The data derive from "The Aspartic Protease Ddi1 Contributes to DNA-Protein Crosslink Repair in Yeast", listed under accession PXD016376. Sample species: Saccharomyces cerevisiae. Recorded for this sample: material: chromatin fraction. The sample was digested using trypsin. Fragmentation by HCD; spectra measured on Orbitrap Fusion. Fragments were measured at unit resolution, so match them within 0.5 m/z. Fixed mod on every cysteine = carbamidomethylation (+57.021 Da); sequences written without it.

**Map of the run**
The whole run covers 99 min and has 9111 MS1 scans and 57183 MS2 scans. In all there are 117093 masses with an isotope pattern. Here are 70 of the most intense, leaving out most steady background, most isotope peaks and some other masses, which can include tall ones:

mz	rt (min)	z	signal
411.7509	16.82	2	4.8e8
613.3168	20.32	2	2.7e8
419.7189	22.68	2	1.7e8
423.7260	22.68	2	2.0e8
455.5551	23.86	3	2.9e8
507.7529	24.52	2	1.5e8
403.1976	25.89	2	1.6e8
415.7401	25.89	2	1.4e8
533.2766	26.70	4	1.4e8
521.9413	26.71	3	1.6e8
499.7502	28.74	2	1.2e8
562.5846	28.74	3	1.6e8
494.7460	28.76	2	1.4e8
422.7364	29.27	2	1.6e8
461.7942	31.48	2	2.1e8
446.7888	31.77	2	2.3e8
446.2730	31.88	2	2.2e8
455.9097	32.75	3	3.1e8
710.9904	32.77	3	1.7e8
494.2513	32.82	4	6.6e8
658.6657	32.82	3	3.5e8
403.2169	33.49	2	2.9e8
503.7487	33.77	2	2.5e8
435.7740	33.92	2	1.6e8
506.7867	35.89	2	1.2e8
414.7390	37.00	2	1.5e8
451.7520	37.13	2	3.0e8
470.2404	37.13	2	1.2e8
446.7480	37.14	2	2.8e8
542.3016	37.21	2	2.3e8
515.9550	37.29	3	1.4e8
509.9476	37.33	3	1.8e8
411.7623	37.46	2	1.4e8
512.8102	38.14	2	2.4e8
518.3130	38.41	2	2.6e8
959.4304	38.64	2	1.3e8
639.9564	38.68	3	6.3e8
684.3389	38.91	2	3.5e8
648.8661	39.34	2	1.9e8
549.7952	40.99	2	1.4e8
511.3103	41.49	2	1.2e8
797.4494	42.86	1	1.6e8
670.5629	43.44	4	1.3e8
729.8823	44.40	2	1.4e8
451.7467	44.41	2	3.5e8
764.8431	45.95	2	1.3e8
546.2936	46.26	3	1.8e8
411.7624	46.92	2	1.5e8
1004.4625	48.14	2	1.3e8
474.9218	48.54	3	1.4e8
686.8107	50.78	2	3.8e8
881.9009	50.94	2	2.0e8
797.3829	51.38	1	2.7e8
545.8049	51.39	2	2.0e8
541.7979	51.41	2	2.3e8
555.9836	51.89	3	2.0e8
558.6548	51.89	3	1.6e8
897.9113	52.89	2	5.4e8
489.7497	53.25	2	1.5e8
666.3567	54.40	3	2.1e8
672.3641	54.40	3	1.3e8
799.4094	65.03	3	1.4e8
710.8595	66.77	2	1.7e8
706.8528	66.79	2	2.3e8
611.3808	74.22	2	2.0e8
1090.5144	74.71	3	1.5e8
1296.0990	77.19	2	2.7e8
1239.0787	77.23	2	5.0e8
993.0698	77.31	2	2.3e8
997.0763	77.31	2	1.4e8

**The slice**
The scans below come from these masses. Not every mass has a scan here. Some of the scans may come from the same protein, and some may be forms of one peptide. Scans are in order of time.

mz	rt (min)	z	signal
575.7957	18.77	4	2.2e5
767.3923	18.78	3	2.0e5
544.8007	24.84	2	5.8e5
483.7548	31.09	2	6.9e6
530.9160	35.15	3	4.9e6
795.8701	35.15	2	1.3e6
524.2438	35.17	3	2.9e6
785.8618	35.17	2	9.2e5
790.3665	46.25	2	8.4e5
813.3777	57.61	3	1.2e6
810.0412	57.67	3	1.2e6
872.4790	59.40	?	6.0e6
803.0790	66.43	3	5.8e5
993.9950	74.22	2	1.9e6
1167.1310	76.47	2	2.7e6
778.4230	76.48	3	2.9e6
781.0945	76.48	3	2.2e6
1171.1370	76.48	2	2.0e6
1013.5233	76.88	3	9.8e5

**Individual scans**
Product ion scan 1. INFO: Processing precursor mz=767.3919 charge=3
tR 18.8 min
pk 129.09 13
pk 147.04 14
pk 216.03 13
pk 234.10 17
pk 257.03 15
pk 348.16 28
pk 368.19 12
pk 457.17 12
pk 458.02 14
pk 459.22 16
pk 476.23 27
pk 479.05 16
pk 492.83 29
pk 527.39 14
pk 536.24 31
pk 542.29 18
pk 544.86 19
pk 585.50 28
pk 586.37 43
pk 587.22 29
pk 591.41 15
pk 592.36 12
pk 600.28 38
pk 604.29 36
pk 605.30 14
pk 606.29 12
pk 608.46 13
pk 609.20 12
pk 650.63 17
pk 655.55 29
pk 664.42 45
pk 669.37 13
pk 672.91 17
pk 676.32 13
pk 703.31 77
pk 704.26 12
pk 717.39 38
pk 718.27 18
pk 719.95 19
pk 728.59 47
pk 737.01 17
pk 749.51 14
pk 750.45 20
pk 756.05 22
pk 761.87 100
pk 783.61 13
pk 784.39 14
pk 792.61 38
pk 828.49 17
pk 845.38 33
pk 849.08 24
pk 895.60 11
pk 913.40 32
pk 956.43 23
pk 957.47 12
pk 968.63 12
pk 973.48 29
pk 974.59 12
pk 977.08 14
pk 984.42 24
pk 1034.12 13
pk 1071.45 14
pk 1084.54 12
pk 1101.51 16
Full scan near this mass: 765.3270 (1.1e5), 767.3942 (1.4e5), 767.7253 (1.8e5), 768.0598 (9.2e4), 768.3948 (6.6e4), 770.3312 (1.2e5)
Top candidate: KRQELEEASQQQQLQQNSK
Est. probability: 99%
Source protein: Mediator of RNA polymerase II transcription subunit 2 (MED2, Q12124)
Fragment ions:
pk 129.09 13 "y1-18"
pk 147.04 14 "y1"
pk 216.03 13 "unassigned"
pk 234.10 17 "y2"
pk 257.03 15 "unassigned"
pk 348.16 28 "y3"
pk 368.19 12 "unassigned"
pk 457.17 12 "b7^2"
pk 458.02 14 "unassigned"
pk 459.22 16 "y4-17"
pk 476.23 27 "y4"
pk 479.05 16 "unassigned"
pk 492.83 29 "b8^2"
pk 527.39 14 "b9-18^2"
pk 536.24 31 "b9^2"
pk 542.29 18 "b4"
pk 544.86 19 "unassigned"
pk 585.50 28 "unassigned"
pk 586.37 43 "unassigned"
pk 587.22 29 "unassigned"
pk 591.41 15 "b10-18^2"
pk 592.36 12 "unassigned"
pk 600.28 38 "b10^2"
pk 604.29 36 "y5"
pk 605.30 14 "y5 isotope"
pk 606.29 12 "unassigned"
pk 608.46 13 "unassigned"
pk 609.20 12 "unassigned"
pk 650.63 17 "unassigned"
pk 655.55 29 "unassigned"
pk 664.42 45 "b11^2"
pk 669.37 13 "unassigned"
pk 672.91 17 "unassigned"
pk 676.32 13 "unassigned"
pk 703.31 77 "unassigned"
pk 704.26 12 "unassigned"
pk 717.39 38 "y6"
pk 718.27 18 "y6 isotope"
pk 719.95 19 "unassigned"
pk 728.59 47 "b12^2"
pk 737.01 17 "unassigned"
pk 749.51 14 "unassigned"
pk 750.45 20 "unassigned"
pk 756.05 22 "unassigned"
pk 761.87 100 "unassigned"
pk 783.61 13 "unassigned"
pk 784.39 14 "b6"
pk 792.61 38 "b13^2"
pk 828.49 17 "unassigned"
pk 845.38 33 "y7"
pk 849.08 24 "b14^2"
pk 895.60 11 "unassigned"
pk 913.40 32 "b7"
pk 956.43 23 "unassigned"
pk 957.47 12 "unassigned"
pk 968.63 12 "unassigned"
pk 973.48 29 "y8"
pk 974.59 12 "y8 isotope"
pk 977.08 14 "b16^2"
pk 984.42 24 "b8"
pk 1034.12 13 "b17^2"
pk 1071.45 14 "b9"
pk 1084.54 12 "y9-17"
pk 1101.51 16 "y9"

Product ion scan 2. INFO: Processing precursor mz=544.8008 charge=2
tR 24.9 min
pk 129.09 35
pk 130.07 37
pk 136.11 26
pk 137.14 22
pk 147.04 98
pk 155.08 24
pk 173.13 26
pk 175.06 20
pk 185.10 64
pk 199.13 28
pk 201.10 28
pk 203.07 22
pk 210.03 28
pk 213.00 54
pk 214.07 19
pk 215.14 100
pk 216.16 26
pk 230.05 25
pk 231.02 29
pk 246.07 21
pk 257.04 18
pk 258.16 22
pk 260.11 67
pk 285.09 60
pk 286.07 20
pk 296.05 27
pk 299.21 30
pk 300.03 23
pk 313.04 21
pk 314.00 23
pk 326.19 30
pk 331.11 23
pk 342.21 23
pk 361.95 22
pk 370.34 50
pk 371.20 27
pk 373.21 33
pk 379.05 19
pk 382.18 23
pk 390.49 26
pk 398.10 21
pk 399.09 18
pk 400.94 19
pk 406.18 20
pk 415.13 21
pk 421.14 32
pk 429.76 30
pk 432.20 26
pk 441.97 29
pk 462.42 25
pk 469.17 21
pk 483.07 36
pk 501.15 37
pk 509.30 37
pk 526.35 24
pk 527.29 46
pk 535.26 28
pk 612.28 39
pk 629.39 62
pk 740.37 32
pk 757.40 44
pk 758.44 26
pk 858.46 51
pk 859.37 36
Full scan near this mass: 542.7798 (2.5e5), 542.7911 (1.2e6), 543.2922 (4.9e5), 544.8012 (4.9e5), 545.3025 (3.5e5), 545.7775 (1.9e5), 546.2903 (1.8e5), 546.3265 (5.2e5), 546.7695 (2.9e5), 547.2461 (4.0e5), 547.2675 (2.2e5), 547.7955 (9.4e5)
Top candidate: ETTQQQLLK
Est. probability: 99%
Source protein: SAGA complex subunit SGF11 (SGF11, Q03067)
Fragment ions:
pk 129.09 35 "y1-18"
pk 130.07 37 "unassigned"
pk 136.11 26 "unassigned"
pk 137.14 22 "unassigned"
pk 147.04 98 "y1"
pk 155.08 24 "unassigned"
pk 173.13 26 "unassigned"
pk 175.06 20 "unassigned"
pk 185.10 64 "unassigned"
pk 199.13 28 "unassigned"
pk 201.10 28 "unassigned"
pk 203.07 22 "a2"
pk 210.03 28 "unassigned"
pk 213.00 54 "b2-18"
pk 214.07 19 "unassigned"
pk 215.14 100 "unassigned"
pk 216.16 26 "unassigned"
pk 230.05 25 "unassigned"
pk 231.02 29 "b2"
pk 246.07 21 "unassigned"
pk 257.04 18 "unassigned"
pk 258.16 22 "unassigned"
pk 260.11 67 "y2"
pk 285.09 60 "unassigned"
pk 286.07 20 "unassigned"
pk 296.05 27 "unassigned"
pk 299.21 30 "unassigned"
pk 300.03 23 "unassigned"
pk 313.04 21 "unassigned"
pk 314.00 23 "b3-18"
pk 326.19 30 "unassigned"
pk 331.11 23 "unassigned"
pk 342.21 23 "unassigned"
pk 361.95 22 "unassigned"
pk 370.34 50 "unassigned"
pk 371.20 27 "unassigned"
pk 373.21 33 "y3"
pk 379.05 19 "unassigned"
pk 382.18 23 "unassigned"
pk 390.49 26 "unassigned"
pk 398.10 21 "unassigned"
pk 399.09 18 "unassigned"
pk 400.94 19 "unassigned"
pk 406.18 20 "unassigned"
pk 415.13 21 "unassigned"
pk 421.14 32 "unassigned"
pk 429.76 30 "y7^2"
pk 432.20 26 "unassigned"
pk 441.97 29 "unassigned"
pk 462.42 25 "unassigned"
pk 469.17 21 "unassigned"
pk 483.07 36 "unassigned"
pk 501.15 37 "y4"
pk 509.30 37 "unassigned"
pk 526.35 24 "unassigned"
pk 527.29 46 "unassigned"
pk 535.26 28 "unassigned"
pk 612.28 39 "unassigned"
pk 629.39 62 "y5"
pk 740.37 32 "unassigned"
pk 757.40 44 "y6"
pk 758.44 26 "y6 isotope"
pk 858.46 51 "y7"
pk 859.37 36 "y7 isotope"

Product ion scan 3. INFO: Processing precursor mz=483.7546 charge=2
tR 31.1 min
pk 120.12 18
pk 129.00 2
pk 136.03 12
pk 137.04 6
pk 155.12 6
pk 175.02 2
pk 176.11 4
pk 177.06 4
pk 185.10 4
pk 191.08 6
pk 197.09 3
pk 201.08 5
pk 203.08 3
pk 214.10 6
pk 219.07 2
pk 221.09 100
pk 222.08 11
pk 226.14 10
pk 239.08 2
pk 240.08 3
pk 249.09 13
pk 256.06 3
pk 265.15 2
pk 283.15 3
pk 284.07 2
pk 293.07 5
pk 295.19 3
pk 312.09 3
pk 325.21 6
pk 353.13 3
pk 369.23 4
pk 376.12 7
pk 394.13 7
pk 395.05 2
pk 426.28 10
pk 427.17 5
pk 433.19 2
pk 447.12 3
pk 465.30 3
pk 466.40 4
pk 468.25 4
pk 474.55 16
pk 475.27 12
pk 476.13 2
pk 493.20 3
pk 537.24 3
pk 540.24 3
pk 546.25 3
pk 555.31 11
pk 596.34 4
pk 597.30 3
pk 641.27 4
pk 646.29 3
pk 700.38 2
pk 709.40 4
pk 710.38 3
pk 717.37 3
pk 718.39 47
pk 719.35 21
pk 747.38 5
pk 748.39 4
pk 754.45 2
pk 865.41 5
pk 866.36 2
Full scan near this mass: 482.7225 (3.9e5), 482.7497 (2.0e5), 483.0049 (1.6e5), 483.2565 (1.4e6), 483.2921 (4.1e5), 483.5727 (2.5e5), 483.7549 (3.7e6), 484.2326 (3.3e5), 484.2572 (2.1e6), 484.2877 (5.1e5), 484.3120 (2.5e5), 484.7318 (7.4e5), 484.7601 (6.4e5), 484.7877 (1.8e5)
Top candidate: TFYETVAK[Label:13C(6)15N(2)]
Est. probability: 99%
Source protein: Protoplast secreted protein 2 (PST2, Q12335)
Fragment ions:
pk 120.12 18 "imm. F"
pk 129.00 2 "unassigned"
pk 136.03 12 "imm. Y"
pk 137.04 6 "unassigned"
pk 155.12 6 "y1"
pk 175.02 2 "unassigned"
pk 176.11 4 "unassigned"
pk 177.06 4 "unassigned"
pk 185.10 4 "unassigned"
pk 191.08 6 "unassigned"
pk 197.09 3 "unassigned"
pk 201.08 5 "unassigned"
pk 203.08 3 "unassigned"
pk 214.10 6 "unassigned"
pk 219.07 2 "unassigned"
pk 221.09 100 "a2"
pk 222.08 11 "unassigned"
pk 226.14 10 "y2"
pk 239.08 2 "unassigned"
pk 240.08 3 "unassigned"
pk 249.09 13 "b2"
pk 256.06 3 "unassigned"
pk 265.15 2 "unassigned"
pk 283.15 3 "unassigned"
pk 284.07 2 "unassigned"
pk 293.07 5 "unassigned"
pk 295.19 3 "unassigned"
pk 312.09 3 "unassigned"
pk 325.21 6 "y3"
pk 353.13 3 "unassigned"
pk 369.23 4 "unassigned"
pk 376.12 7 "unassigned"
pk 394.13 7 "b3-18"
pk 395.05 2 "b3-18 isotope"
pk 426.28 10 "y4"
pk 427.17 5 "unassigned"
pk 433.19 2 "unassigned"
pk 447.12 3 "unassigned"
pk 465.30 3 "unassigned"
pk 466.40 4 "unassigned"
pk 468.25 4 "unassigned"
pk 474.55 16 "precursor-18^2"
pk 475.27 12 "unassigned"
pk 476.13 2 "unassigned"
pk 493.20 3 "unassigned"
pk 537.24 3 "y5-18"
pk 540.24 3 "unassigned"
pk 546.25 3 "unassigned"
pk 555.31 11 "y5"
pk 596.34 4 "unassigned"
pk 597.30 3 "unassigned"
pk 641.27 4 "unassigned"
pk 646.29 3 "unassigned"
pk 700.38 2 "y6-18"
pk 709.40 4 "unassigned"
pk 710.38 3 "unassigned"
pk 717.37 3 "unassigned"
pk 718.39 47 "y6"
pk 719.35 21 "y6 isotope"
pk 747.38 5 "unassigned"
pk 748.39 4 "unassigned"
pk 754.45 2 "unassigned"
pk 865.41 5 "y7"
pk 866.36 2 "y7 isotope"

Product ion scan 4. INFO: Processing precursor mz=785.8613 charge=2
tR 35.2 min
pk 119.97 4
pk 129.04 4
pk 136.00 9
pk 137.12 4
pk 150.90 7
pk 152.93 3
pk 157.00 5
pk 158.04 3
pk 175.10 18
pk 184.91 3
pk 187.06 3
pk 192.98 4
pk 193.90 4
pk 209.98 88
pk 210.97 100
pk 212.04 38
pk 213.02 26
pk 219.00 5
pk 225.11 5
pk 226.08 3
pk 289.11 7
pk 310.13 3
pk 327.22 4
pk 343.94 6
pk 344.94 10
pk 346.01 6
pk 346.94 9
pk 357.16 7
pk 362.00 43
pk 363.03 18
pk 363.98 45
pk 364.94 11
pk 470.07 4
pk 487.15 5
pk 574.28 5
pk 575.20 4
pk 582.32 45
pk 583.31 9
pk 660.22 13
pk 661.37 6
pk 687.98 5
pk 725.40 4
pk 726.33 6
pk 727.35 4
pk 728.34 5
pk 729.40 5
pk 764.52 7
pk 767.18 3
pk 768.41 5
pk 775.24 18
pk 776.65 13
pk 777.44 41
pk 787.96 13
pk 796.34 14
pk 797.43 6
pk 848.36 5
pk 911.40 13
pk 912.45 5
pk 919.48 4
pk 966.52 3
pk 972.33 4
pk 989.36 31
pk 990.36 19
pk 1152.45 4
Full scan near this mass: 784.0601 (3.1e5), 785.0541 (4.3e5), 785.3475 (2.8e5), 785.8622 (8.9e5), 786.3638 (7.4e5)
Top candidate: RAESTDDVDYIMR
Est. probability: 99%
Source protein: Carbamoyl phosphate synthase arginine-specific large chain (CPA2, P03965)
Fragment ions:
pk 119.97 4 "unassigned"
pk 129.04 4 "a1"
pk 136.00 9 "imm. Y"
pk 137.12 4 "unassigned"
pk 150.90 7 "unassigned"
pk 152.93 3 "unassigned"
pk 157.00 5 "y1-18"
pk 158.04 3 "unassigned"
pk 175.10 18 "y1"
pk 184.91 3 "unassigned"
pk 187.06 3 "unassigned"
pk 192.98 4 "unassigned"
pk 193.90 4 "unassigned"
pk 209.98 88 "b2-18"
pk 210.97 100 "unassigned"
pk 212.04 38 "unassigned"
pk 213.02 26 "unassigned"
pk 219.00 5 "unassigned"
pk 225.11 5 "unassigned"
pk 226.08 3 "unassigned"
pk 289.11 7 "y2-17"
pk 310.13 3 "unassigned"
pk 327.22 4 "unassigned"
pk 343.94 6 "unassigned"
pk 344.94 10 "unassigned"
pk 346.01 6 "unassigned"
pk 346.94 9 "unassigned"
pk 357.16 7 "b3"
pk 362.00 43 "unassigned"
pk 363.03 18 "unassigned"
pk 363.98 45 "unassigned"
pk 364.94 11 "unassigned"
pk 470.07 4 "unassigned"
pk 487.15 5 "unassigned"
pk 574.28 5 "unassigned"
pk 575.20 4 "unassigned"
pk 582.32 45 "y4"
pk 583.31 9 "y4 isotope"
pk 660.22 13 "b6"
pk 661.37 6 "b6 isotope"
pk 687.98 5 "unassigned"
pk 725.40 4 "unassigned"
pk 726.33 6 "unassigned"
pk 727.35 4 "unassigned"
pk 728.34 5 "unassigned"
pk 729.40 5 "unassigned"
pk 764.52 7 "unassigned"
pk 767.18 3 "unassigned"
pk 768.41 5 "unassigned"
pk 775.24 18 "b7"
pk 776.65 13 "precursor-18^2"
pk 777.44 41 "unassigned"
pk 787.96 13 "unassigned"
pk 796.34 14 "y6"
pk 797.43 6 "y6 isotope"
pk 848.36 5 "unassigned"
pk 911.40 13 "y7"
pk 912.45 5 "y7 isotope"
pk 919.48 4 "unassigned"
pk 966.52 3 "unassigned"
pk 972.33 4 "b9-17"
pk 989.36 31 "b9"
pk 990.36 19 "b9 isotope"
pk 1152.45 4 "b10"

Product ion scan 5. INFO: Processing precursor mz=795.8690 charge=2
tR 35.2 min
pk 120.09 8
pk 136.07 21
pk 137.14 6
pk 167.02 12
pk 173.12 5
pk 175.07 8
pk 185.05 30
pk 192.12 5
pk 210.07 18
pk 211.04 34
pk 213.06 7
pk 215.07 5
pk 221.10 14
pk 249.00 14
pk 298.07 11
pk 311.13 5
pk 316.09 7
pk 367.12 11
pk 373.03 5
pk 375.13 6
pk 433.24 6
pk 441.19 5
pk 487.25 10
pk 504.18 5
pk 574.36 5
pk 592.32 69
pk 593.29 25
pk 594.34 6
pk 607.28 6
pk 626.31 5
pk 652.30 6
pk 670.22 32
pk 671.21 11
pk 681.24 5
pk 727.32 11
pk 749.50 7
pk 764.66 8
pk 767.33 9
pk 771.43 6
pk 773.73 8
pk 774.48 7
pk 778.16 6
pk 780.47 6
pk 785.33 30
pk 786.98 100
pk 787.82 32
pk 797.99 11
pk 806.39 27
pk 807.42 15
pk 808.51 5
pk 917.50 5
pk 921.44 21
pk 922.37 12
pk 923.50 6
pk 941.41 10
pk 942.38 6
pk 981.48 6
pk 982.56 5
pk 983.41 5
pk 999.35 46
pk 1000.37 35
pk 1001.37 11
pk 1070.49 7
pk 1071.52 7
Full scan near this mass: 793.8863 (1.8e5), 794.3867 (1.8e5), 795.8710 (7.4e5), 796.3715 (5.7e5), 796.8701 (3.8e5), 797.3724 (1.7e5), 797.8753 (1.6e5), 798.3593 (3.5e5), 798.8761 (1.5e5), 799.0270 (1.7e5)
Top candidate: R[Label:13C(6)15N(4)]AESTDDVDYIMR[Label:13C(6)15N(4)]
Est. probability: 99%
Source protein: Carbamoyl phosphate synthase arginine-specific large chain (CPA2, P03965)
Fragment ions:
pk 120.09 8 "unassigned"
pk 136.07 21 "imm. Y"
pk 137.14 6 "unassigned"
pk 167.02 12 "y1-18"
pk 173.12 5 "unassigned"
pk 175.07 8 "unassigned"
pk 185.05 30 "y1"
pk 192.12 5 "unassigned"
pk 210.07 18 "a2"
pk 211.04 34 "unassigned"
pk 213.06 7 "unassigned"
pk 215.07 5 "unassigned"
pk 221.10 14 "b2-17"
pk 249.00 14 "unassigned"
pk 298.07 11 "y2-18"
pk 311.13 5 "unassigned"
pk 316.09 7 "y2"
pk 367.12 11 "b3"
pk 373.03 5 "unassigned"
pk 375.13 6 "unassigned"
pk 433.24 6 "unassigned"
pk 441.19 5 "unassigned"
pk 487.25 10 "unassigned"
pk 504.18 5 "unassigned"
pk 574.36 5 "y4-18"
pk 592.32 69 "y4"
pk 593.29 25 "y4 isotope"
pk 594.34 6 "unassigned"
pk 607.28 6 "unassigned"
pk 626.31 5 "unassigned"
pk 652.30 6 "b6-18"
pk 670.22 32 "b6"
pk 671.21 11 "b6 isotope"
pk 681.24 5 "unassigned"
pk 727.32 11 "unassigned"
pk 749.50 7 "unassigned"
pk 764.66 8 "unassigned"
pk 767.33 9 "b7-18"
pk 771.43 6 "unassigned"
pk 773.73 8 "unassigned"
pk 774.48 7 "unassigned"
pk 778.16 6 "unassigned"
pk 780.47 6 "unassigned"
pk 785.33 30 "b7"
pk 786.98 100 "precursor-18^2"
pk 787.82 32 "unassigned"
pk 797.99 11 "unassigned"
pk 806.39 27 "y6"
pk 807.42 15 "y6 isotope"
pk 808.51 5 "unassigned"
pk 917.50 5 "unassigned"
pk 921.44 21 "y7"
pk 922.37 12 "y7 isotope"
pk 923.50 6 "unassigned"
pk 941.41 10 "unassigned"
pk 942.38 6 "unassigned"
pk 981.48 6 "b9-18"
pk 982.56 5 "unassigned"
pk 983.41 5 "unassigned"
pk 999.35 46 "b9"
pk 1000.37 35 "b9 isotope"
pk 1001.37 11 "unassigned"
pk 1070.49 7 "unassigned"
pk 1071.52 7 "unassigned"

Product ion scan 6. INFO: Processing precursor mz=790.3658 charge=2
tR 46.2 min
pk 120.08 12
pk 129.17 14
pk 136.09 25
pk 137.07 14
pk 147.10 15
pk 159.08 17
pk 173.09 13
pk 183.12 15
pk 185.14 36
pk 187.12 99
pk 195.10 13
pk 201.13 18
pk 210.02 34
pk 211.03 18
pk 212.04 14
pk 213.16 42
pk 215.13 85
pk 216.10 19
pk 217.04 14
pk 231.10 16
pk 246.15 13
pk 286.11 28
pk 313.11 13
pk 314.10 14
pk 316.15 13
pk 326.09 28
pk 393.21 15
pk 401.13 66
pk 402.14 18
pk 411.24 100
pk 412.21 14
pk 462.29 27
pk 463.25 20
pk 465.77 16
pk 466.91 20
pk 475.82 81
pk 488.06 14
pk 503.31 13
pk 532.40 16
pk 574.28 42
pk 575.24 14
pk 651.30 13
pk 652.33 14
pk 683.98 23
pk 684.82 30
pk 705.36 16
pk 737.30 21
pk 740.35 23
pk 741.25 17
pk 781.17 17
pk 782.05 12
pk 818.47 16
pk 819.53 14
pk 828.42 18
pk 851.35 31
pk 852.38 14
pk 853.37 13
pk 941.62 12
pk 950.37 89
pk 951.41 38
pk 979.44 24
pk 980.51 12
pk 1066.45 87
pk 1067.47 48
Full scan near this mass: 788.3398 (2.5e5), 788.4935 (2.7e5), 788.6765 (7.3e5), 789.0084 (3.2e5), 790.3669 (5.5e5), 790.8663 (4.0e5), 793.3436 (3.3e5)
Top candidate: DVADISQNYYPER[Label:13C(6)15N(4)]
Est. probability: 99%
Source protein: CRAL-TRIO domain-containing protein YKL091C (YKL091C, P33324)
Fragment ions:
pk 120.08 12 "unassigned"
pk 129.17 14 "unassigned"
pk 136.09 25 "imm. Y"
pk 137.07 14 "unassigned"
pk 147.10 15 "unassigned"
pk 159.08 17 "unassigned"
pk 173.09 13 "unassigned"
pk 183.12 15 "unassigned"
pk 185.14 36 "y1"
pk 187.12 99 "a2"
pk 195.10 13 "unassigned"
pk 201.13 18 "unassigned"
pk 210.02 34 "unassigned"
pk 211.03 18 "unassigned"
pk 212.04 14 "unassigned"
pk 213.16 42 "unassigned"
pk 215.13 85 "b2"
pk 216.10 19 "unassigned"
pk 217.04 14 "unassigned"
pk 231.10 16 "unassigned"
pk 246.15 13 "unassigned"
pk 286.11 28 "b3"
pk 313.11 13 "unassigned"
pk 314.10 14 "y2"
pk 316.15 13 "unassigned"
pk 326.09 28 "unassigned"
pk 393.21 15 "y3-18"
pk 401.13 66 "b4"
pk 402.14 18 "b4 isotope"
pk 411.24 100 "y3"
pk 412.21 14 "y3 isotope"
pk 462.29 27 "unassigned"
pk 463.25 20 "unassigned"
pk 465.77 16 "unassigned"
pk 466.91 20 "unassigned"
pk 475.82 81 "unassigned"
pk 488.06 14 "unassigned"
pk 503.31 13 "unassigned"
pk 532.40 16 "unassigned"
pk 574.28 42 "y4"
pk 575.24 14 "y4 isotope"
pk 651.30 13 "unassigned"
pk 652.33 14 "unassigned"
pk 683.98 23 "unassigned"
pk 684.82 30 "unassigned"
pk 705.36 16 "unassigned"
pk 737.30 21 "y5"
pk 740.35 23 "unassigned"
pk 741.25 17 "unassigned"
pk 781.17 17 "unassigned"
pk 782.05 12 "unassigned"
pk 818.47 16 "unassigned"
pk 819.53 14 "unassigned"
pk 828.42 18 "unassigned"
pk 851.35 31 "y6"
pk 852.38 14 "y6 isotope"
pk 853.37 13 "unassigned"
pk 941.62 12 "unassigned"
pk 950.37 89 "unassigned"
pk 951.41 38 "unassigned"
pk 979.44 24 "y7"
pk 980.51 12 "y7 isotope"
pk 1066.45 87 "y8"
pk 1067.47 48 "y8 isotope"

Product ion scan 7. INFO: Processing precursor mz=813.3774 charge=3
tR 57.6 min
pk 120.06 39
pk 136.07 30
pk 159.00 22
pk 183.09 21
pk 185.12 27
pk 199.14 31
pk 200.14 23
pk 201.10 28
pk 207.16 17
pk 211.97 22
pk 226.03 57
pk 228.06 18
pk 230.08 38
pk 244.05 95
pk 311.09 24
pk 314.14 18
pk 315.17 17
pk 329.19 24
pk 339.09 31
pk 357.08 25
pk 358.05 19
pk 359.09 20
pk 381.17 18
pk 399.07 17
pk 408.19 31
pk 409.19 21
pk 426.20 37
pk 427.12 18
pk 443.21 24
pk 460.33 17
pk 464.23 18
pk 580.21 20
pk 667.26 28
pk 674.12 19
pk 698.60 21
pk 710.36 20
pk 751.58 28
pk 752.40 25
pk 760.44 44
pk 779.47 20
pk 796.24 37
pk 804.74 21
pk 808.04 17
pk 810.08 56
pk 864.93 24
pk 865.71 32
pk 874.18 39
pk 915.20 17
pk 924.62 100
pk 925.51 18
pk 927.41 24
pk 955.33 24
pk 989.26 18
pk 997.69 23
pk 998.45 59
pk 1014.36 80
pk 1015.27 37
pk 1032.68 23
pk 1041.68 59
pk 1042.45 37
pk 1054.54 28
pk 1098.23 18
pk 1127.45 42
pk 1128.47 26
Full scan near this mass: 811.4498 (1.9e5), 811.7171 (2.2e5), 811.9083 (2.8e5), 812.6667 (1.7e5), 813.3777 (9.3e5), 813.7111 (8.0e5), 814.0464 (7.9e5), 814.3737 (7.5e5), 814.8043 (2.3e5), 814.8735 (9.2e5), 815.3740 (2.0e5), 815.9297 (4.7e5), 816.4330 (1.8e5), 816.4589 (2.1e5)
Top candidate: ENLSFTQVQTYLSMESHEER[Label:13C(6)15N(4)]
Est. probability: 99%
Source protein: Coatomer subunit delta (RET2, P43621)
Fragment ions:
pk 120.06 39 "imm. F"
pk 136.07 30 "imm. Y"
pk 159.00 22 "unassigned"
pk 183.09 21 "unassigned"
pk 185.12 27 "y1"
pk 199.14 31 "unassigned"
pk 200.14 23 "unassigned"
pk 201.10 28 "unassigned"
pk 207.16 17 "unassigned"
pk 211.97 22 "unassigned"
pk 226.03 57 "b2-18"
pk 228.06 18 "unassigned"
pk 230.08 38 "unassigned"
pk 244.05 95 "b2"
pk 311.09 24 "unassigned"
pk 314.14 18 "y2"
pk 315.17 17 "unassigned"
pk 329.19 24 "a3"
pk 339.09 31 "b3-18"
pk 357.08 25 "b3"
pk 358.05 19 "unassigned"
pk 359.09 20 "unassigned"
pk 381.17 18 "unassigned"
pk 399.07 17 "unassigned"
pk 408.19 31 "unassigned"
pk 409.19 21 "unassigned"
pk 426.20 37 "unassigned"
pk 427.12 18 "unassigned"
pk 443.21 24 "y3"
pk 460.33 17 "unassigned"
pk 464.23 18 "y7^2"
pk 580.21 20 "y4"
pk 667.26 28 "y5"
pk 674.12 19 "unassigned"
pk 698.60 21 "unassigned"
pk 710.36 20 "unassigned"
pk 751.58 28 "unassigned"
pk 752.40 25 "unassigned"
pk 760.44 44 "y12^2"
pk 779.47 20 "unassigned"
pk 796.24 37 "y6"
pk 804.74 21 "unassigned"
pk 808.04 17 "unassigned"
pk 810.08 56 "y13^2"
pk 864.93 24 "y14-18^2"
pk 865.71 32 "unassigned"
pk 874.18 39 "y14^2"
pk 915.20 17 "unassigned"
pk 924.62 100 "y15^2"
pk 925.51 18 "unassigned"
pk 927.41 24 "y7"
pk 955.33 24 "unassigned"
pk 989.26 18 "unassigned"
pk 997.69 23 "unassigned"
pk 998.45 59 "b17^2 or y16^2"
pk 1014.36 80 "y8"
pk 1015.27 37 "y8 isotope"
pk 1032.68 23 "unassigned"
pk 1041.68 59 "y17^2"
pk 1042.45 37 "unassigned"
pk 1054.54 28 "unassigned"
pk 1098.23 18 "y18^2"
pk 1127.45 42 "y9"
pk 1128.47 26 "y9 isotope"

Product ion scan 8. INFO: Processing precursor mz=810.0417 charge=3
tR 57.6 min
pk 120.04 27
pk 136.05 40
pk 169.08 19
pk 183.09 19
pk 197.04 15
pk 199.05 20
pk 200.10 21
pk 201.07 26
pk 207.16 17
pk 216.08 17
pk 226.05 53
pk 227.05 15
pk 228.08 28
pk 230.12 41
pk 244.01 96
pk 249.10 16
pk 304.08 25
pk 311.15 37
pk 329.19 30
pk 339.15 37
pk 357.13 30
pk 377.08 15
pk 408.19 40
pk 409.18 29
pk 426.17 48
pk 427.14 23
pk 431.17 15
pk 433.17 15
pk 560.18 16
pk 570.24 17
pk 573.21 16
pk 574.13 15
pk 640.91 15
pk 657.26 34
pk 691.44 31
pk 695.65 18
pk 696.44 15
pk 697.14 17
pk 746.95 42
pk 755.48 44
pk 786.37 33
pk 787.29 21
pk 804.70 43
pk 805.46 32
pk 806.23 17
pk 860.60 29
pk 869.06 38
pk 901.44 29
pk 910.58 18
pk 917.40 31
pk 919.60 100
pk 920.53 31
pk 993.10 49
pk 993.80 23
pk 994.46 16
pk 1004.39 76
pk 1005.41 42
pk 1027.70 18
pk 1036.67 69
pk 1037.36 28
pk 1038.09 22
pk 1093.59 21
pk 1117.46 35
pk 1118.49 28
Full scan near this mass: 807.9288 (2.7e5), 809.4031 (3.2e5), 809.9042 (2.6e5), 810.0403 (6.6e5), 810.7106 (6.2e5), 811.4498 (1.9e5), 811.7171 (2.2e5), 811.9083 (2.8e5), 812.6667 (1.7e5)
Relative to scan 7, this peptide measures about 10.01 Da lighter. The peaks in common include scan 7's b2 and b3. Shifted by that mass: scan 7's y2 to 304.08, y3 to 433.17, y4 to 570.24, y5 to 657.26, y6 to 786.37.
Top candidate: ENLSFTQVQTYLSMESHEER
Est. probability: 99%
Source protein: Coatomer subunit delta (RET2, P43621)
Fragment ions:
pk 120.04 27 "imm. F"
pk 136.05 40 "imm. Y"
pk 169.08 19 "unassigned"
pk 183.09 19 "unassigned"
pk 197.04 15 "unassigned"
pk 199.05 20 "unassigned"
pk 200.10 21 "unassigned"
pk 201.07 26 "unassigned"
pk 207.16 17 "unassigned"
pk 216.08 17 "a2"
pk 226.05 53 "b2-18"
pk 227.05 15 "unassigned"
pk 228.08 28 "unassigned"
pk 230.12 41 "unassigned"
pk 244.01 96 "b2"
pk 249.10 16 "unassigned"
pk 304.08 25 "y2"
pk 311.15 37 "unassigned"
pk 329.19 30 "a3 or y5^2"
pk 339.15 37 "b3-18"
pk 357.13 30 "b3"
pk 377.08 15 "unassigned"
pk 408.19 40 "unassigned"
pk 409.18 29 "unassigned"
pk 426.17 48 "b4-18"
pk 427.14 23 "unassigned"
pk 431.17 15 "unassigned"
pk 433.17 15 "y3"
pk 560.18 16 "unassigned"
pk 570.24 17 "y4"
pk 573.21 16 "b5-18"
pk 574.13 15 "unassigned"
pk 640.91 15 "y10^2"
pk 657.26 34 "y5"
pk 691.44 31 "y11^2"
pk 695.65 18 "unassigned"
pk 696.44 15 "unassigned"
pk 697.14 17 "unassigned"
pk 746.95 42 "unassigned"
pk 755.48 44 "y12^2"
pk 786.37 33 "y6"
pk 787.29 21 "y6 isotope"
pk 804.70 43 "unassigned"
pk 805.46 32 "unassigned"
pk 806.23 17 "unassigned"
pk 860.60 29 "unassigned"
pk 869.06 38 "y14^2"
pk 901.44 29 "b8-18"
pk 910.58 18 "y15-18^2"
pk 917.40 31 "y7"
pk 919.60 100 "y15^2"
pk 920.53 31 "unassigned"
pk 993.10 49 "y16^2"
pk 993.80 23 "unassigned"
pk 994.46 16 "unassigned"
pk 1004.39 76 "y8"
pk 1005.41 42 "y8 isotope"
pk 1027.70 18 "unassigned"
pk 1036.67 69 "y17^2"
pk 1037.36 28 "unassigned"
pk 1038.09 22 "unassigned"
pk 1093.59 21 "unassigned"
pk 1117.46 35 "y9"
pk 1118.49 28 "y9 isotope"

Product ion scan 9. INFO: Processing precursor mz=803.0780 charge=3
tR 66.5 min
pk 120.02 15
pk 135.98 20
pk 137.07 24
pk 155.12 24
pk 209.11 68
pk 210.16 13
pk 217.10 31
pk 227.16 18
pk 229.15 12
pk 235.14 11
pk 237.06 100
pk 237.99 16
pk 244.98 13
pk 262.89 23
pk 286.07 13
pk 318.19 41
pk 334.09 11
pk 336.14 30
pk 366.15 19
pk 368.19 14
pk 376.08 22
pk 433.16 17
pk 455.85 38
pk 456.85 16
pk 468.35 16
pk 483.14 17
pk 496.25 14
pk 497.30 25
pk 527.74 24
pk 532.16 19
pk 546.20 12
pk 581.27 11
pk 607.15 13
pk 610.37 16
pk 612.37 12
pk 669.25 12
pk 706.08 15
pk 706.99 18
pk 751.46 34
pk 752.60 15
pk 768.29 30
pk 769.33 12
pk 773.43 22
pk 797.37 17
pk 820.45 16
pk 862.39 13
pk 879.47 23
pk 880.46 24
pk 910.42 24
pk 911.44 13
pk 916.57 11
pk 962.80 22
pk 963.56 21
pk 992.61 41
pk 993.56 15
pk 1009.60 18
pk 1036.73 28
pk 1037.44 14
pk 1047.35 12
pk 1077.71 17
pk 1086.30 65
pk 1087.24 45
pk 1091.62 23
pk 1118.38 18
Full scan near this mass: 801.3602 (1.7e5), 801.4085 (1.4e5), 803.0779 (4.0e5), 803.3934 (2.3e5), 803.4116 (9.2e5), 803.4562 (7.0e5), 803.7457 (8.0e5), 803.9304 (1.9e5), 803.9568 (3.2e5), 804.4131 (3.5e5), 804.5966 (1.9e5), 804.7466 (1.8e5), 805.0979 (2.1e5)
Top candidate: HVVFGEVLDGMDVVHYIENVK[Label:13C(6)15N(2)]
Est. probability: 99%
Source protein: Peptidyl-prolyl cis-trans isomerase D (CPR5, P35176)
Fragment ions:
pk 120.02 15 "imm. F"
pk 135.98 20 "imm. Y"
pk 137.07 24 "y1-18"
pk 155.12 24 "y1"
pk 209.11 68 "a2"
pk 210.16 13 "unassigned"
pk 217.10 31 "unassigned"
pk 227.16 18 "unassigned"
pk 229.15 12 "unassigned"
pk 235.14 11 "unassigned"
pk 237.06 100 "b2"
pk 237.99 16 "unassigned"
pk 244.98 13 "unassigned"
pk 262.89 23 "unassigned"
pk 286.07 13 "unassigned"
pk 318.19 41 "b3-18"
pk 334.09 11 "unassigned"
pk 336.14 30 "b3"
pk 366.15 19 "unassigned"
pk 368.19 14 "y3"
pk 376.08 22 "unassigned"
pk 433.16 17 "unassigned"
pk 455.85 38 "y7^2"
pk 456.85 16 "unassigned"
pk 468.35 16 "unassigned"
pk 483.14 17 "b4"
pk 496.25 14 "unassigned"
pk 497.30 25 "y4"
pk 527.74 24 "b10^2"
pk 532.16 19 "unassigned"
pk 546.20 12 "unassigned"
pk 581.27 11 "unassigned"
pk 607.15 13 "unassigned"
pk 610.37 16 "y5"
pk 612.37 12 "y10^2"
pk 669.25 12 "b6"
pk 706.08 15 "unassigned"
pk 706.99 18 "unassigned"
pk 751.46 34 "unassigned"
pk 752.60 15 "unassigned"
pk 768.29 30 "b7"
pk 769.33 12 "b7 isotope"
pk 773.43 22 "y6"
pk 797.37 17 "precursor-18^3"
pk 820.45 16 "y14^2"
pk 862.39 13 "unassigned"
pk 879.47 23 "unassigned"
pk 880.46 24 "unassigned"
pk 910.42 24 "y7"
pk 911.44 13 "y7 isotope"
pk 916.57 11 "unassigned"
pk 962.80 22 "unassigned"
pk 963.56 21 "unassigned"
pk 992.61 41 "unassigned"
pk 993.56 15 "unassigned"
pk 1009.60 18 "y8"
pk 1036.73 28 "y18^2"
pk 1037.44 14 "unassigned"
pk 1047.35 12 "unassigned"
pk 1077.71 17 "b19^2"
pk 1086.30 65 "y19^2"
pk 1087.24 45 "unassigned"
pk 1091.62 23 "unassigned"
pk 1118.38 18 "unassigned"

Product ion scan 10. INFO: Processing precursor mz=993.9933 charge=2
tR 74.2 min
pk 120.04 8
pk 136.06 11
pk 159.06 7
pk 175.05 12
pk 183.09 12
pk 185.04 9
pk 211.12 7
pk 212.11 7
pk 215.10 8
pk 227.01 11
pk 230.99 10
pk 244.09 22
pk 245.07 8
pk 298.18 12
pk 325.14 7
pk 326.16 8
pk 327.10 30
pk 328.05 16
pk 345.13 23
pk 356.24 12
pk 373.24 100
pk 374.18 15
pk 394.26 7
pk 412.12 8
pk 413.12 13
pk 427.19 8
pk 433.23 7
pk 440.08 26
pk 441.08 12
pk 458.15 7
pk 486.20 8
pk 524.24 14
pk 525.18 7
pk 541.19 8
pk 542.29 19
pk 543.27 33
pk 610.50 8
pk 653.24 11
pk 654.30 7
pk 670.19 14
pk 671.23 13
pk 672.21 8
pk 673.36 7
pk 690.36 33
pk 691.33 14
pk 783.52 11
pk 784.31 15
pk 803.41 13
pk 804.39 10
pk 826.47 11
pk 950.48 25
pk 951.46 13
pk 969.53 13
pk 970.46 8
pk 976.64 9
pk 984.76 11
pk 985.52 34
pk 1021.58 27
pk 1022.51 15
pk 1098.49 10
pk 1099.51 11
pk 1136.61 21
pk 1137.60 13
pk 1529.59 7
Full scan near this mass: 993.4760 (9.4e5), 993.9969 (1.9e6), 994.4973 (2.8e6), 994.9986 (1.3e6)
Top candidate: QDTLTEYDAFLFGIPTR
Est. probability: 99%
Source protein: Protoplast secreted protein 2 (PST2, Q12335)
Fragment ions:
pk 120.04 8 "imm. F"
pk 136.06 11 "imm. Y"
pk 159.06 7 "unassigned"
pk 175.05 12 "y1"
pk 183.09 12 "unassigned"
pk 185.04 9 "unassigned"
pk 211.12 7 "unassigned"
pk 212.11 7 "unassigned"
pk 215.10 8 "unassigned"
pk 227.01 11 "b2-17"
pk 230.99 10 "unassigned"
pk 244.09 22 "b2"
pk 245.07 8 "unassigned"
pk 298.18 12 "unassigned"
pk 325.14 7 "unassigned"
pk 326.16 8 "unassigned"
pk 327.10 30 "b3-18"
pk 328.05 16 "unassigned"
pk 345.13 23 "b3"
pk 356.24 12 "y3-17"
pk 373.24 100 "y3"
pk 374.18 15 "y3 isotope"
pk 394.26 7 "unassigned"
pk 412.12 8 "unassigned"
pk 413.12 13 "unassigned"
pk 427.19 8 "unassigned"
pk 433.23 7 "unassigned"
pk 440.08 26 "b4-18"
pk 441.08 12 "unassigned"
pk 458.15 7 "b4"
pk 486.20 8 "y4"
pk 524.24 14 "unassigned"
pk 525.18 7 "unassigned"
pk 541.19 8 "b5-18"
pk 542.29 19 "b5-17"
pk 543.27 33 "y5"
pk 610.50 8 "unassigned"
pk 653.24 11 "unassigned"
pk 654.30 7 "unassigned"
pk 670.19 14 "b6-18"
pk 671.23 13 "unassigned"
pk 672.21 8 "unassigned"
pk 673.36 7 "unassigned"
pk 690.36 33 "y6"
pk 691.33 14 "y6 isotope"
pk 783.52 11 "unassigned"
pk 784.31 15 "unassigned"
pk 803.41 13 "y7"
pk 804.39 10 "unassigned"
pk 826.47 11 "unassigned"
pk 950.48 25 "y8"
pk 951.46 13 "y8 isotope"
pk 969.53 13 "unassigned"
pk 970.46 8 "unassigned"
pk 976.64 9 "unassigned"
pk 984.76 11 "unassigned"
pk 985.52 34 "unassigned"
pk 1021.58 27 "y9"
pk 1022.51 15 "y9 isotope"
pk 1098.49 10 "unassigned"
pk 1099.51 11 "unassigned"
pk 1136.61 21 "y10"
pk 1137.60 13 "y10 isotope"
pk 1529.59 7 "unassigned"

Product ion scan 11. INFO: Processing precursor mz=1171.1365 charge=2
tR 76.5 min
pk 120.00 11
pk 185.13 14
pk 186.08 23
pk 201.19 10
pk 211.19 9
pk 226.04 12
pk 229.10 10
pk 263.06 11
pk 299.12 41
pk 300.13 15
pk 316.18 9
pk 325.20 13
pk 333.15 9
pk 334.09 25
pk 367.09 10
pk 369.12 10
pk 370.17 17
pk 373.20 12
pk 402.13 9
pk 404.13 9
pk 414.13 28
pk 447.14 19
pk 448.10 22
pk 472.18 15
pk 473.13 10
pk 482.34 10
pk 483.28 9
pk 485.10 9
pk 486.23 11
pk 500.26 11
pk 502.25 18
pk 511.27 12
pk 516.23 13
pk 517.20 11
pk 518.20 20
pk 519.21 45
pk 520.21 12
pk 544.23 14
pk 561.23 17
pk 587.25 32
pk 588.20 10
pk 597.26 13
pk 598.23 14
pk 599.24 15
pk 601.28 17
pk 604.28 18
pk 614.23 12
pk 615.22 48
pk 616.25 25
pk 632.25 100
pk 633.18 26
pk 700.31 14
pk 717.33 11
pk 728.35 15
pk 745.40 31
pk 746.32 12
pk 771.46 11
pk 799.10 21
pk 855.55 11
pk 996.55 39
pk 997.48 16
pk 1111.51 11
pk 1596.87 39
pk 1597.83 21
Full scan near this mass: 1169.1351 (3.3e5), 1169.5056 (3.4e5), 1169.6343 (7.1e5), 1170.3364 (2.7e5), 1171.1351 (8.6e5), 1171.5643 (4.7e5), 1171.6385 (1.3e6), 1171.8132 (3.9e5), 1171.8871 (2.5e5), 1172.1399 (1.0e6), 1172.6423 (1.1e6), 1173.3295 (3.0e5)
Top candidate: NAIDFAIPLFNEPQTALLFAK[Label:13C(6)15N(2)]
Est. probability: 99%
Source protein: Carbamoyl phosphate synthase arginine-specific large chain (CPA2, P03965)
Fragment ions:
pk 120.00 11 "imm. F"
pk 185.13 14 "unassigned"
pk 186.08 23 "b2"
pk 201.19 10 "unassigned"
pk 211.19 9 "unassigned"
pk 226.04 12 "y2"
pk 229.10 10 "unassigned"
pk 263.06 11 "unassigned"
pk 299.12 41 "b3"
pk 300.13 15 "unassigned"
pk 316.18 9 "unassigned"
pk 325.20 13 "unassigned"
pk 333.15 9 "unassigned"
pk 334.09 25 "unassigned"
pk 367.09 10 "unassigned"
pk 369.12 10 "unassigned"
pk 370.17 17 "unassigned"
pk 373.20 12 "y3"
pk 402.13 9 "unassigned"
pk 404.13 9 "unassigned"
pk 414.13 28 "b4"
pk 447.14 19 "unassigned"
pk 448.10 22 "unassigned"
pk 472.18 15 "unassigned"
pk 473.13 10 "unassigned"
pk 482.34 10 "unassigned"
pk 483.28 9 "unassigned"
pk 485.10 9 "unassigned"
pk 486.23 11 "y4"
pk 500.26 11 "unassigned"
pk 502.25 18 "unassigned"
pk 511.27 12 "unassigned"
pk 516.23 13 "unassigned"
pk 517.20 11 "unassigned"
pk 518.20 20 "unassigned"
pk 519.21 45 "unassigned"
pk 520.21 12 "unassigned"
pk 544.23 14 "b5-17"
pk 561.23 17 "b5"
pk 587.25 32 "unassigned"
pk 588.20 10 "unassigned"
pk 597.26 13 "unassigned"
pk 598.23 14 "unassigned"
pk 599.24 15 "y5"
pk 601.28 17 "unassigned"
pk 604.28 18 "a6"
pk 614.23 12 "b6-18"
pk 615.22 48 "b6-17"
pk 616.25 25 "b6-17 isotope"
pk 632.25 100 "b6"
pk 633.18 26 "b6 isotope"
pk 700.31 14 "unassigned"
pk 717.33 11 "a7"
pk 728.35 15 "b7-17"
pk 745.40 31 "b7"
pk 746.32 12 "b7 isotope"
pk 771.46 11 "y7"
pk 799.10 21 "y14^2"
pk 855.55 11 "y15^2"
pk 996.55 39 "y9"
pk 997.48 16 "y9 isotope"
pk 1111.51 11 "unassigned"
pk 1596.87 39 "y14"
pk 1597.83 21 "y14 isotope"

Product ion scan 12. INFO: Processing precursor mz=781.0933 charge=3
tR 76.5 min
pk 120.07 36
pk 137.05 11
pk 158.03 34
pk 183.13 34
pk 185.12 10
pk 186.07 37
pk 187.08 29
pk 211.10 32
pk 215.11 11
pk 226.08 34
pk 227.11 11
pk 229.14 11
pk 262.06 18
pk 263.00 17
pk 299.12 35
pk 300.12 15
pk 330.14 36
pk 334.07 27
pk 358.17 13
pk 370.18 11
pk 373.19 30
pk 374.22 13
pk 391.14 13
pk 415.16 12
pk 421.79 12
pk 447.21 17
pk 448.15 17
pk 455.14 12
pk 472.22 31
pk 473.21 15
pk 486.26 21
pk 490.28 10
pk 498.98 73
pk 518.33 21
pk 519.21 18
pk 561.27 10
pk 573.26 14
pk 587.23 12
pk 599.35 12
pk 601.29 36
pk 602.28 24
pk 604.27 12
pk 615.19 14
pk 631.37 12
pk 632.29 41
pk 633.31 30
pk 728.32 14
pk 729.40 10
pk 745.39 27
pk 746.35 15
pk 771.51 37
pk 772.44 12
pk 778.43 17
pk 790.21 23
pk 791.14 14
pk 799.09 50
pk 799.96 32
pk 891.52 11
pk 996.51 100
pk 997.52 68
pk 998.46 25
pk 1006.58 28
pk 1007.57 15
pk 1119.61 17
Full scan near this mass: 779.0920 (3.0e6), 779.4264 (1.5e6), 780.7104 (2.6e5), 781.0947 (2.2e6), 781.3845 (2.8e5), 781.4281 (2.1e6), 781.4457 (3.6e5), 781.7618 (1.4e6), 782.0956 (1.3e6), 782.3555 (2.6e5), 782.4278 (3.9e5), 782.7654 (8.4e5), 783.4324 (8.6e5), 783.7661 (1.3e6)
Same neutral mass as scan 11, at another charge and at about the same time. Recurring here: that scan's b7, y2, y3, y4, y5, y7, y9 and y14^2.
Top candidate: NAIDFAIPLFNEPQTALLFAK[Label:13C(6)15N(2)]
Est. probability: 99%
Source protein: Carbamoyl phosphate synthase arginine-specific large chain (CPA2, P03965)
Fragment ions:
pk 120.07 36 "imm. F"
pk 137.05 11 "y1-18"
pk 158.03 34 "a2"
pk 183.13 34 "unassigned"
pk 185.12 10 "unassigned"
pk 186.07 37 "b2"
pk 187.08 29 "unassigned"
pk 211.10 32 "unassigned"
pk 215.11 11 "unassigned"
pk 226.08 34 "y2"
pk 227.11 11 "unassigned"
pk 229.14 11 "unassigned"
pk 262.06 18 "unassigned"
pk 263.00 17 "unassigned"
pk 299.12 35 "b3"
pk 300.12 15 "unassigned"
pk 330.14 36 "unassigned"
pk 334.07 27 "unassigned"
pk 358.17 13 "unassigned"
pk 370.18 11 "unassigned"
pk 373.19 30 "y3"
pk 374.22 13 "unassigned"
pk 391.14 13 "unassigned"
pk 415.16 12 "unassigned"
pk 421.79 12 "unassigned"
pk 447.21 17 "unassigned"
pk 448.15 17 "unassigned"
pk 455.14 12 "unassigned"
pk 472.22 31 "unassigned"
pk 473.21 15 "unassigned"
pk 486.26 21 "y4"
pk 490.28 10 "unassigned"
pk 498.98 73 "y9^2"
pk 518.33 21 "unassigned"
pk 519.21 18 "unassigned"
pk 561.27 10 "b5"
pk 573.26 14 "unassigned"
pk 587.23 12 "unassigned"
pk 599.35 12 "y5"
pk 601.29 36 "unassigned"
pk 602.28 24 "unassigned"
pk 604.27 12 "a6"
pk 615.19 14 "unassigned"
pk 631.37 12 "unassigned"
pk 632.29 41 "b6"
pk 633.31 30 "unassigned"
pk 728.32 14 "b7-17"
pk 729.40 10 "unassigned"
pk 745.39 27 "b7"
pk 746.35 15 "b7 isotope"
pk 771.51 37 "y7"
pk 772.44 12 "y7 isotope"
pk 778.43 17 "unassigned"
pk 790.21 23 "unassigned"
pk 791.14 14 "unassigned"
pk 799.09 50 "y14^2"
pk 799.96 32 "unassigned"
pk 891.52 11 "unassigned"
pk 996.51 100 "y9"
pk 997.52 68 "y9 isotope"
pk 998.46 25 "unassigned"
pk 1006.58 28 "unassigned"
pk 1007.57 15 "unassigned"
pk 1119.61 17 "unassigned"

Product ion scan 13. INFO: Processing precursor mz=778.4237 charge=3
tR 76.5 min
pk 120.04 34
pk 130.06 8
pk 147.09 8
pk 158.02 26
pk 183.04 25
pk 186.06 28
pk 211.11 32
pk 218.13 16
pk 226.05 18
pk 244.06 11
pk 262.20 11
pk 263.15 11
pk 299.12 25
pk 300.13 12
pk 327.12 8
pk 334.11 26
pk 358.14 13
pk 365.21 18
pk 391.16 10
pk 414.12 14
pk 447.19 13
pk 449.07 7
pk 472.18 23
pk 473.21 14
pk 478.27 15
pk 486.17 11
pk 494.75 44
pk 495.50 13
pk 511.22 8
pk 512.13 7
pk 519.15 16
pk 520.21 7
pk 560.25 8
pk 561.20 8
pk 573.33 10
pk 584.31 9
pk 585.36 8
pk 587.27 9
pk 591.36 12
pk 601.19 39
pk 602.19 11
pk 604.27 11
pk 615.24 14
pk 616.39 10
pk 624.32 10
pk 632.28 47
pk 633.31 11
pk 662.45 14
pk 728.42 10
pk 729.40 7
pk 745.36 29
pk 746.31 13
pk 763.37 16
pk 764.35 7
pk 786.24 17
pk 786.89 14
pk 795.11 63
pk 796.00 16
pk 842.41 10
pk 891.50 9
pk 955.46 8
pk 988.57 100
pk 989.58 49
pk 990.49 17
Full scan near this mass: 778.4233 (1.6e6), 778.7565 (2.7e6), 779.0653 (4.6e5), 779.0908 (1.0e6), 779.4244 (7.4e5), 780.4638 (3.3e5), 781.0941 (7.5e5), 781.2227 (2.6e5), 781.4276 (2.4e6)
Relative to scan 12, this peptide measures about 8.01 Da lighter. Recurring here: that scan's b2, b3, b5, b6 and b7. Moved by the same mass: that scan's y2 to 218.13, y3 to 365.21, y4 to 478.27, y5 to 591.36, y7 to 763.37.
Top candidate: NAIDFAIPLFNEPQTALLFAK
Est. probability: 99%
Source protein: Carbamoyl phosphate synthase arginine-specific large chain (CPA2, P03965)
Fragment ions:
pk 120.04 34 "imm. F"
pk 130.06 8 "y1-17"
pk 147.09 8 "y1"
pk 158.02 26 "a2"
pk 183.04 25 "y3^2"
pk 186.06 28 "b2"
pk 211.11 32 "unassigned"
pk 218.13 16 "y2"
pk 226.05 18 "unassigned"
pk 244.06 11 "unassigned"
pk 262.20 11 "unassigned"
pk 263.15 11 "unassigned"
pk 299.12 25 "b3"
pk 300.13 12 "unassigned"
pk 327.12 8 "unassigned"
pk 334.11 26 "unassigned"
pk 358.14 13 "unassigned"
pk 365.21 18 "y3"
pk 391.16 10 "unassigned"
pk 414.12 14 "b4"
pk 447.19 13 "unassigned"
pk 449.07 7 "unassigned"
pk 472.18 23 "unassigned"
pk 473.21 14 "unassigned"
pk 478.27 15 "y4"
pk 486.17 11 "unassigned"
pk 494.75 44 "y9^2"
pk 495.50 13 "unassigned"
pk 511.22 8 "unassigned"
pk 512.13 7 "unassigned"
pk 519.15 16 "unassigned"
pk 520.21 7 "unassigned"
pk 560.25 8 "unassigned"
pk 561.20 8 "b5"
pk 573.33 10 "y5-18"
pk 584.31 9 "unassigned"
pk 585.36 8 "unassigned"
pk 587.27 9 "unassigned"
pk 591.36 12 "y5"
pk 601.19 39 "unassigned"
pk 602.19 11 "unassigned"
pk 604.27 11 "a6"
pk 615.24 14 "b6-17"
pk 616.39 10 "unassigned"
pk 624.32 10 "unassigned"
pk 632.28 47 "b6"
pk 633.31 11 "b6 isotope"
pk 662.45 14 "y6"
pk 728.42 10 "unassigned"
pk 729.40 7 "unassigned"
pk 745.36 29 "b7"
pk 746.31 13 "unassigned"
pk 763.37 16 "y7"
pk 764.35 7 "y7 isotope"
pk 786.24 17 "unassigned"
pk 786.89 14 "unassigned"
pk 795.11 63 "y14^2"
pk 796.00 16 "unassigned"
pk 842.41 10 "b8"
pk 891.50 9 "y8"
pk 955.46 8 "b9"
pk 988.57 100 "y9"
pk 989.58 49 "y9 isotope"
pk 990.49 17 "unassigned"

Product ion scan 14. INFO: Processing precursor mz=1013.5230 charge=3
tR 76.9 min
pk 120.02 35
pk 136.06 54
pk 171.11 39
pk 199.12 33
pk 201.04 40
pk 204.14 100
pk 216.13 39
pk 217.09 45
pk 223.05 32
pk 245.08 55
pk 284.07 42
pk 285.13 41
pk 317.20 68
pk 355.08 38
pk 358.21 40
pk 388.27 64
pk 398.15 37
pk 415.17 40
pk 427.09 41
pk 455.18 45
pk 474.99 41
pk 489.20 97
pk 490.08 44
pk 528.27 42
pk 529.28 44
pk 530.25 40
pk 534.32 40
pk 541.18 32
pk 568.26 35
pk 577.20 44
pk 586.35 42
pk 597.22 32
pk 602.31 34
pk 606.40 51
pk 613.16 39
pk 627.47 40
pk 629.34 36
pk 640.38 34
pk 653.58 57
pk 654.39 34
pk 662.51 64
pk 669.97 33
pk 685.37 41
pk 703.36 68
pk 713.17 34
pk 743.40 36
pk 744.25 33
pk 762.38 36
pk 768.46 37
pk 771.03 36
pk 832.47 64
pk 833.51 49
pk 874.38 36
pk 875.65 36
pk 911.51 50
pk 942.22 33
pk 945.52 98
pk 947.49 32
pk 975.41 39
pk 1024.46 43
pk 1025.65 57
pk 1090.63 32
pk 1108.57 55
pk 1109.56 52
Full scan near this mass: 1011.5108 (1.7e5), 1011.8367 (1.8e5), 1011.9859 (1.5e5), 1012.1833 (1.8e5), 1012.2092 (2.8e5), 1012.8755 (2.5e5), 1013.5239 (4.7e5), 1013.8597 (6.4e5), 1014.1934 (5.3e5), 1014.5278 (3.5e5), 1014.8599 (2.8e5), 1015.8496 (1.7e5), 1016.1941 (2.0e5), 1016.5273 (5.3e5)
Top candidate: LFHGILDDLETSLSQSSSYLETLTALGK
Est. probability: 99%
Source protein: Mediator of RNA polymerase II transcription subunit 2 (MED2, Q12124)
Fragment ions:
pk 120.02 35 "imm. F"
pk 136.06 54 "imm. Y"
pk 171.11 39 "unassigned"
pk 199.12 33 "unassigned"
pk 201.04 40 "unassigned"
pk 204.14 100 "y2"
pk 216.13 39 "unassigned"
pk 217.09 45 "unassigned"
pk 223.05 32 "unassigned"
pk 245.08 55 "unassigned"
pk 284.07 42 "unassigned"
pk 285.13 41 "unassigned"
pk 317.20 68 "y3"
pk 355.08 38 "unassigned"
pk 358.21 40 "unassigned"
pk 388.27 64 "y4"
pk 398.15 37 "b3"
pk 415.17 40 "unassigned"
pk 427.09 41 "unassigned"
pk 455.18 45 "b4"
pk 474.99 41 "unassigned"
pk 489.20 97 "y5"
pk 490.08 44 "unassigned"
pk 528.27 42 "unassigned"
pk 529.28 44 "unassigned"
pk 530.25 40 "unassigned"
pk 534.32 40 "unassigned"
pk 541.18 32 "unassigned"
pk 568.26 35 "b5"
pk 577.20 44 "unassigned"
pk 586.35 42 "unassigned"
pk 597.22 32 "unassigned"
pk 602.31 34 "y6"
pk 606.40 51 "unassigned"
pk 613.16 39 "unassigned"
pk 627.47 40 "unassigned"
pk 629.34 36 "unassigned"
pk 640.38 34 "unassigned"
pk 653.58 57 "unassigned"
pk 654.39 34 "unassigned"
pk 662.51 64 "unassigned"
pk 669.97 33 "unassigned"
pk 685.37 41 "unassigned"
pk 703.36 68 "y7"
pk 713.17 34 "unassigned"
pk 743.40 36 "unassigned"
pk 744.25 33 "unassigned"
pk 762.38 36 "unassigned"
pk 768.46 37 "unassigned"
pk 771.03 36 "unassigned"
pk 832.47 64 "y8"
pk 833.51 49 "unassigned"
pk 874.38 36 "unassigned"
pk 875.65 36 "unassigned"
pk 911.51 50 "b8"
pk 942.22 33 "unassigned"
pk 945.52 98 "y9"
pk 947.49 32 "unassigned"
pk 975.41 39 "unassigned"
pk 1024.46 43 "b9"
pk 1025.65 57 "unassigned"
pk 1090.63 32 "unassigned"
pk 1108.57 55 "y10"
pk 1109.56 52 "unassigned"

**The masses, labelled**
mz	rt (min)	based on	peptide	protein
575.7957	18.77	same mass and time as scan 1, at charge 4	KRQELEEASQQQQLQQNSK	MED2
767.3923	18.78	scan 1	KRQELEEASQQQQLQQNSK	MED2
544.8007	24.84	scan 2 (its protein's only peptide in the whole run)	ETTQQQLLK	SGF11 (rests on one peptide)
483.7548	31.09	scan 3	TFYETVAK[Label:13C(6)15N(2)]	PST2
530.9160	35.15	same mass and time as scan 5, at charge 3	R[Label:13C(6)15N(4)]AESTDDVDYIMR[Label:13C(6)15N(4)]	CPA2
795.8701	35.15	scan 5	R[Label:13C(6)15N(4)]AESTDDVDYIMR[Label:13C(6)15N(4)]	CPA2
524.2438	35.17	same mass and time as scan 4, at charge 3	RAESTDDVDYIMR	CPA2
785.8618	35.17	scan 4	RAESTDDVDYIMR	CPA2
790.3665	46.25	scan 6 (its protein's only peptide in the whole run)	DVADISQNYYPER[Label:13C(6)15N(4)]	YKL091C (rests on one peptide)
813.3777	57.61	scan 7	ENLSFTQVQTYLSMESHEER[Label:13C(6)15N(4)]	RET2
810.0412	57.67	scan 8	ENLSFTQVQTYLSMESHEER	RET2
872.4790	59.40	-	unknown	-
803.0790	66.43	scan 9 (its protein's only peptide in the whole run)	HVVFGEVLDGMDVVHYIENVK[Label:13C(6)15N(2)]	CPR5 (rests on one peptide)
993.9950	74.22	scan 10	QDTLTEYDAFLFGIPTR	PST2
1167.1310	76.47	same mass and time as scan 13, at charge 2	NAIDFAIPLFNEPQTALLFAK	CPA2
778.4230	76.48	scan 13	NAIDFAIPLFNEPQTALLFAK	CPA2
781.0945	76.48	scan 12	NAIDFAIPLFNEPQTALLFAK[Label:13C(6)15N(2)]	CPA2
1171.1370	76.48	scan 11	NAIDFAIPLFNEPQTALLFAK[Label:13C(6)15N(2)]	CPA2
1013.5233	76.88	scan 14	LFHGILDDLETSLSQSSSYLETLTALGK	MED2

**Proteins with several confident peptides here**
- Scans 1 and 14: 2 peptides of Mediator of RNA polymerase II transcription subunit 2 (MED2, Q12124). These scans cover residues 79-106 and 136-154 of its 431 residues.
- Scans 3 and 10: 2 peptides of Protoplast secreted protein 2 (PST2, Q12335). These scans cover residues 63-79 and 190-197 of its 198 residues.
- Scans 4, 5, 11, 12 and 13: 2 peptides of Carbamoyl phosphate synthase arginine-specific large chain (CPA2, P03965). These scans cover residues 1048-1060 and 1062-1082 of its 1118 residues.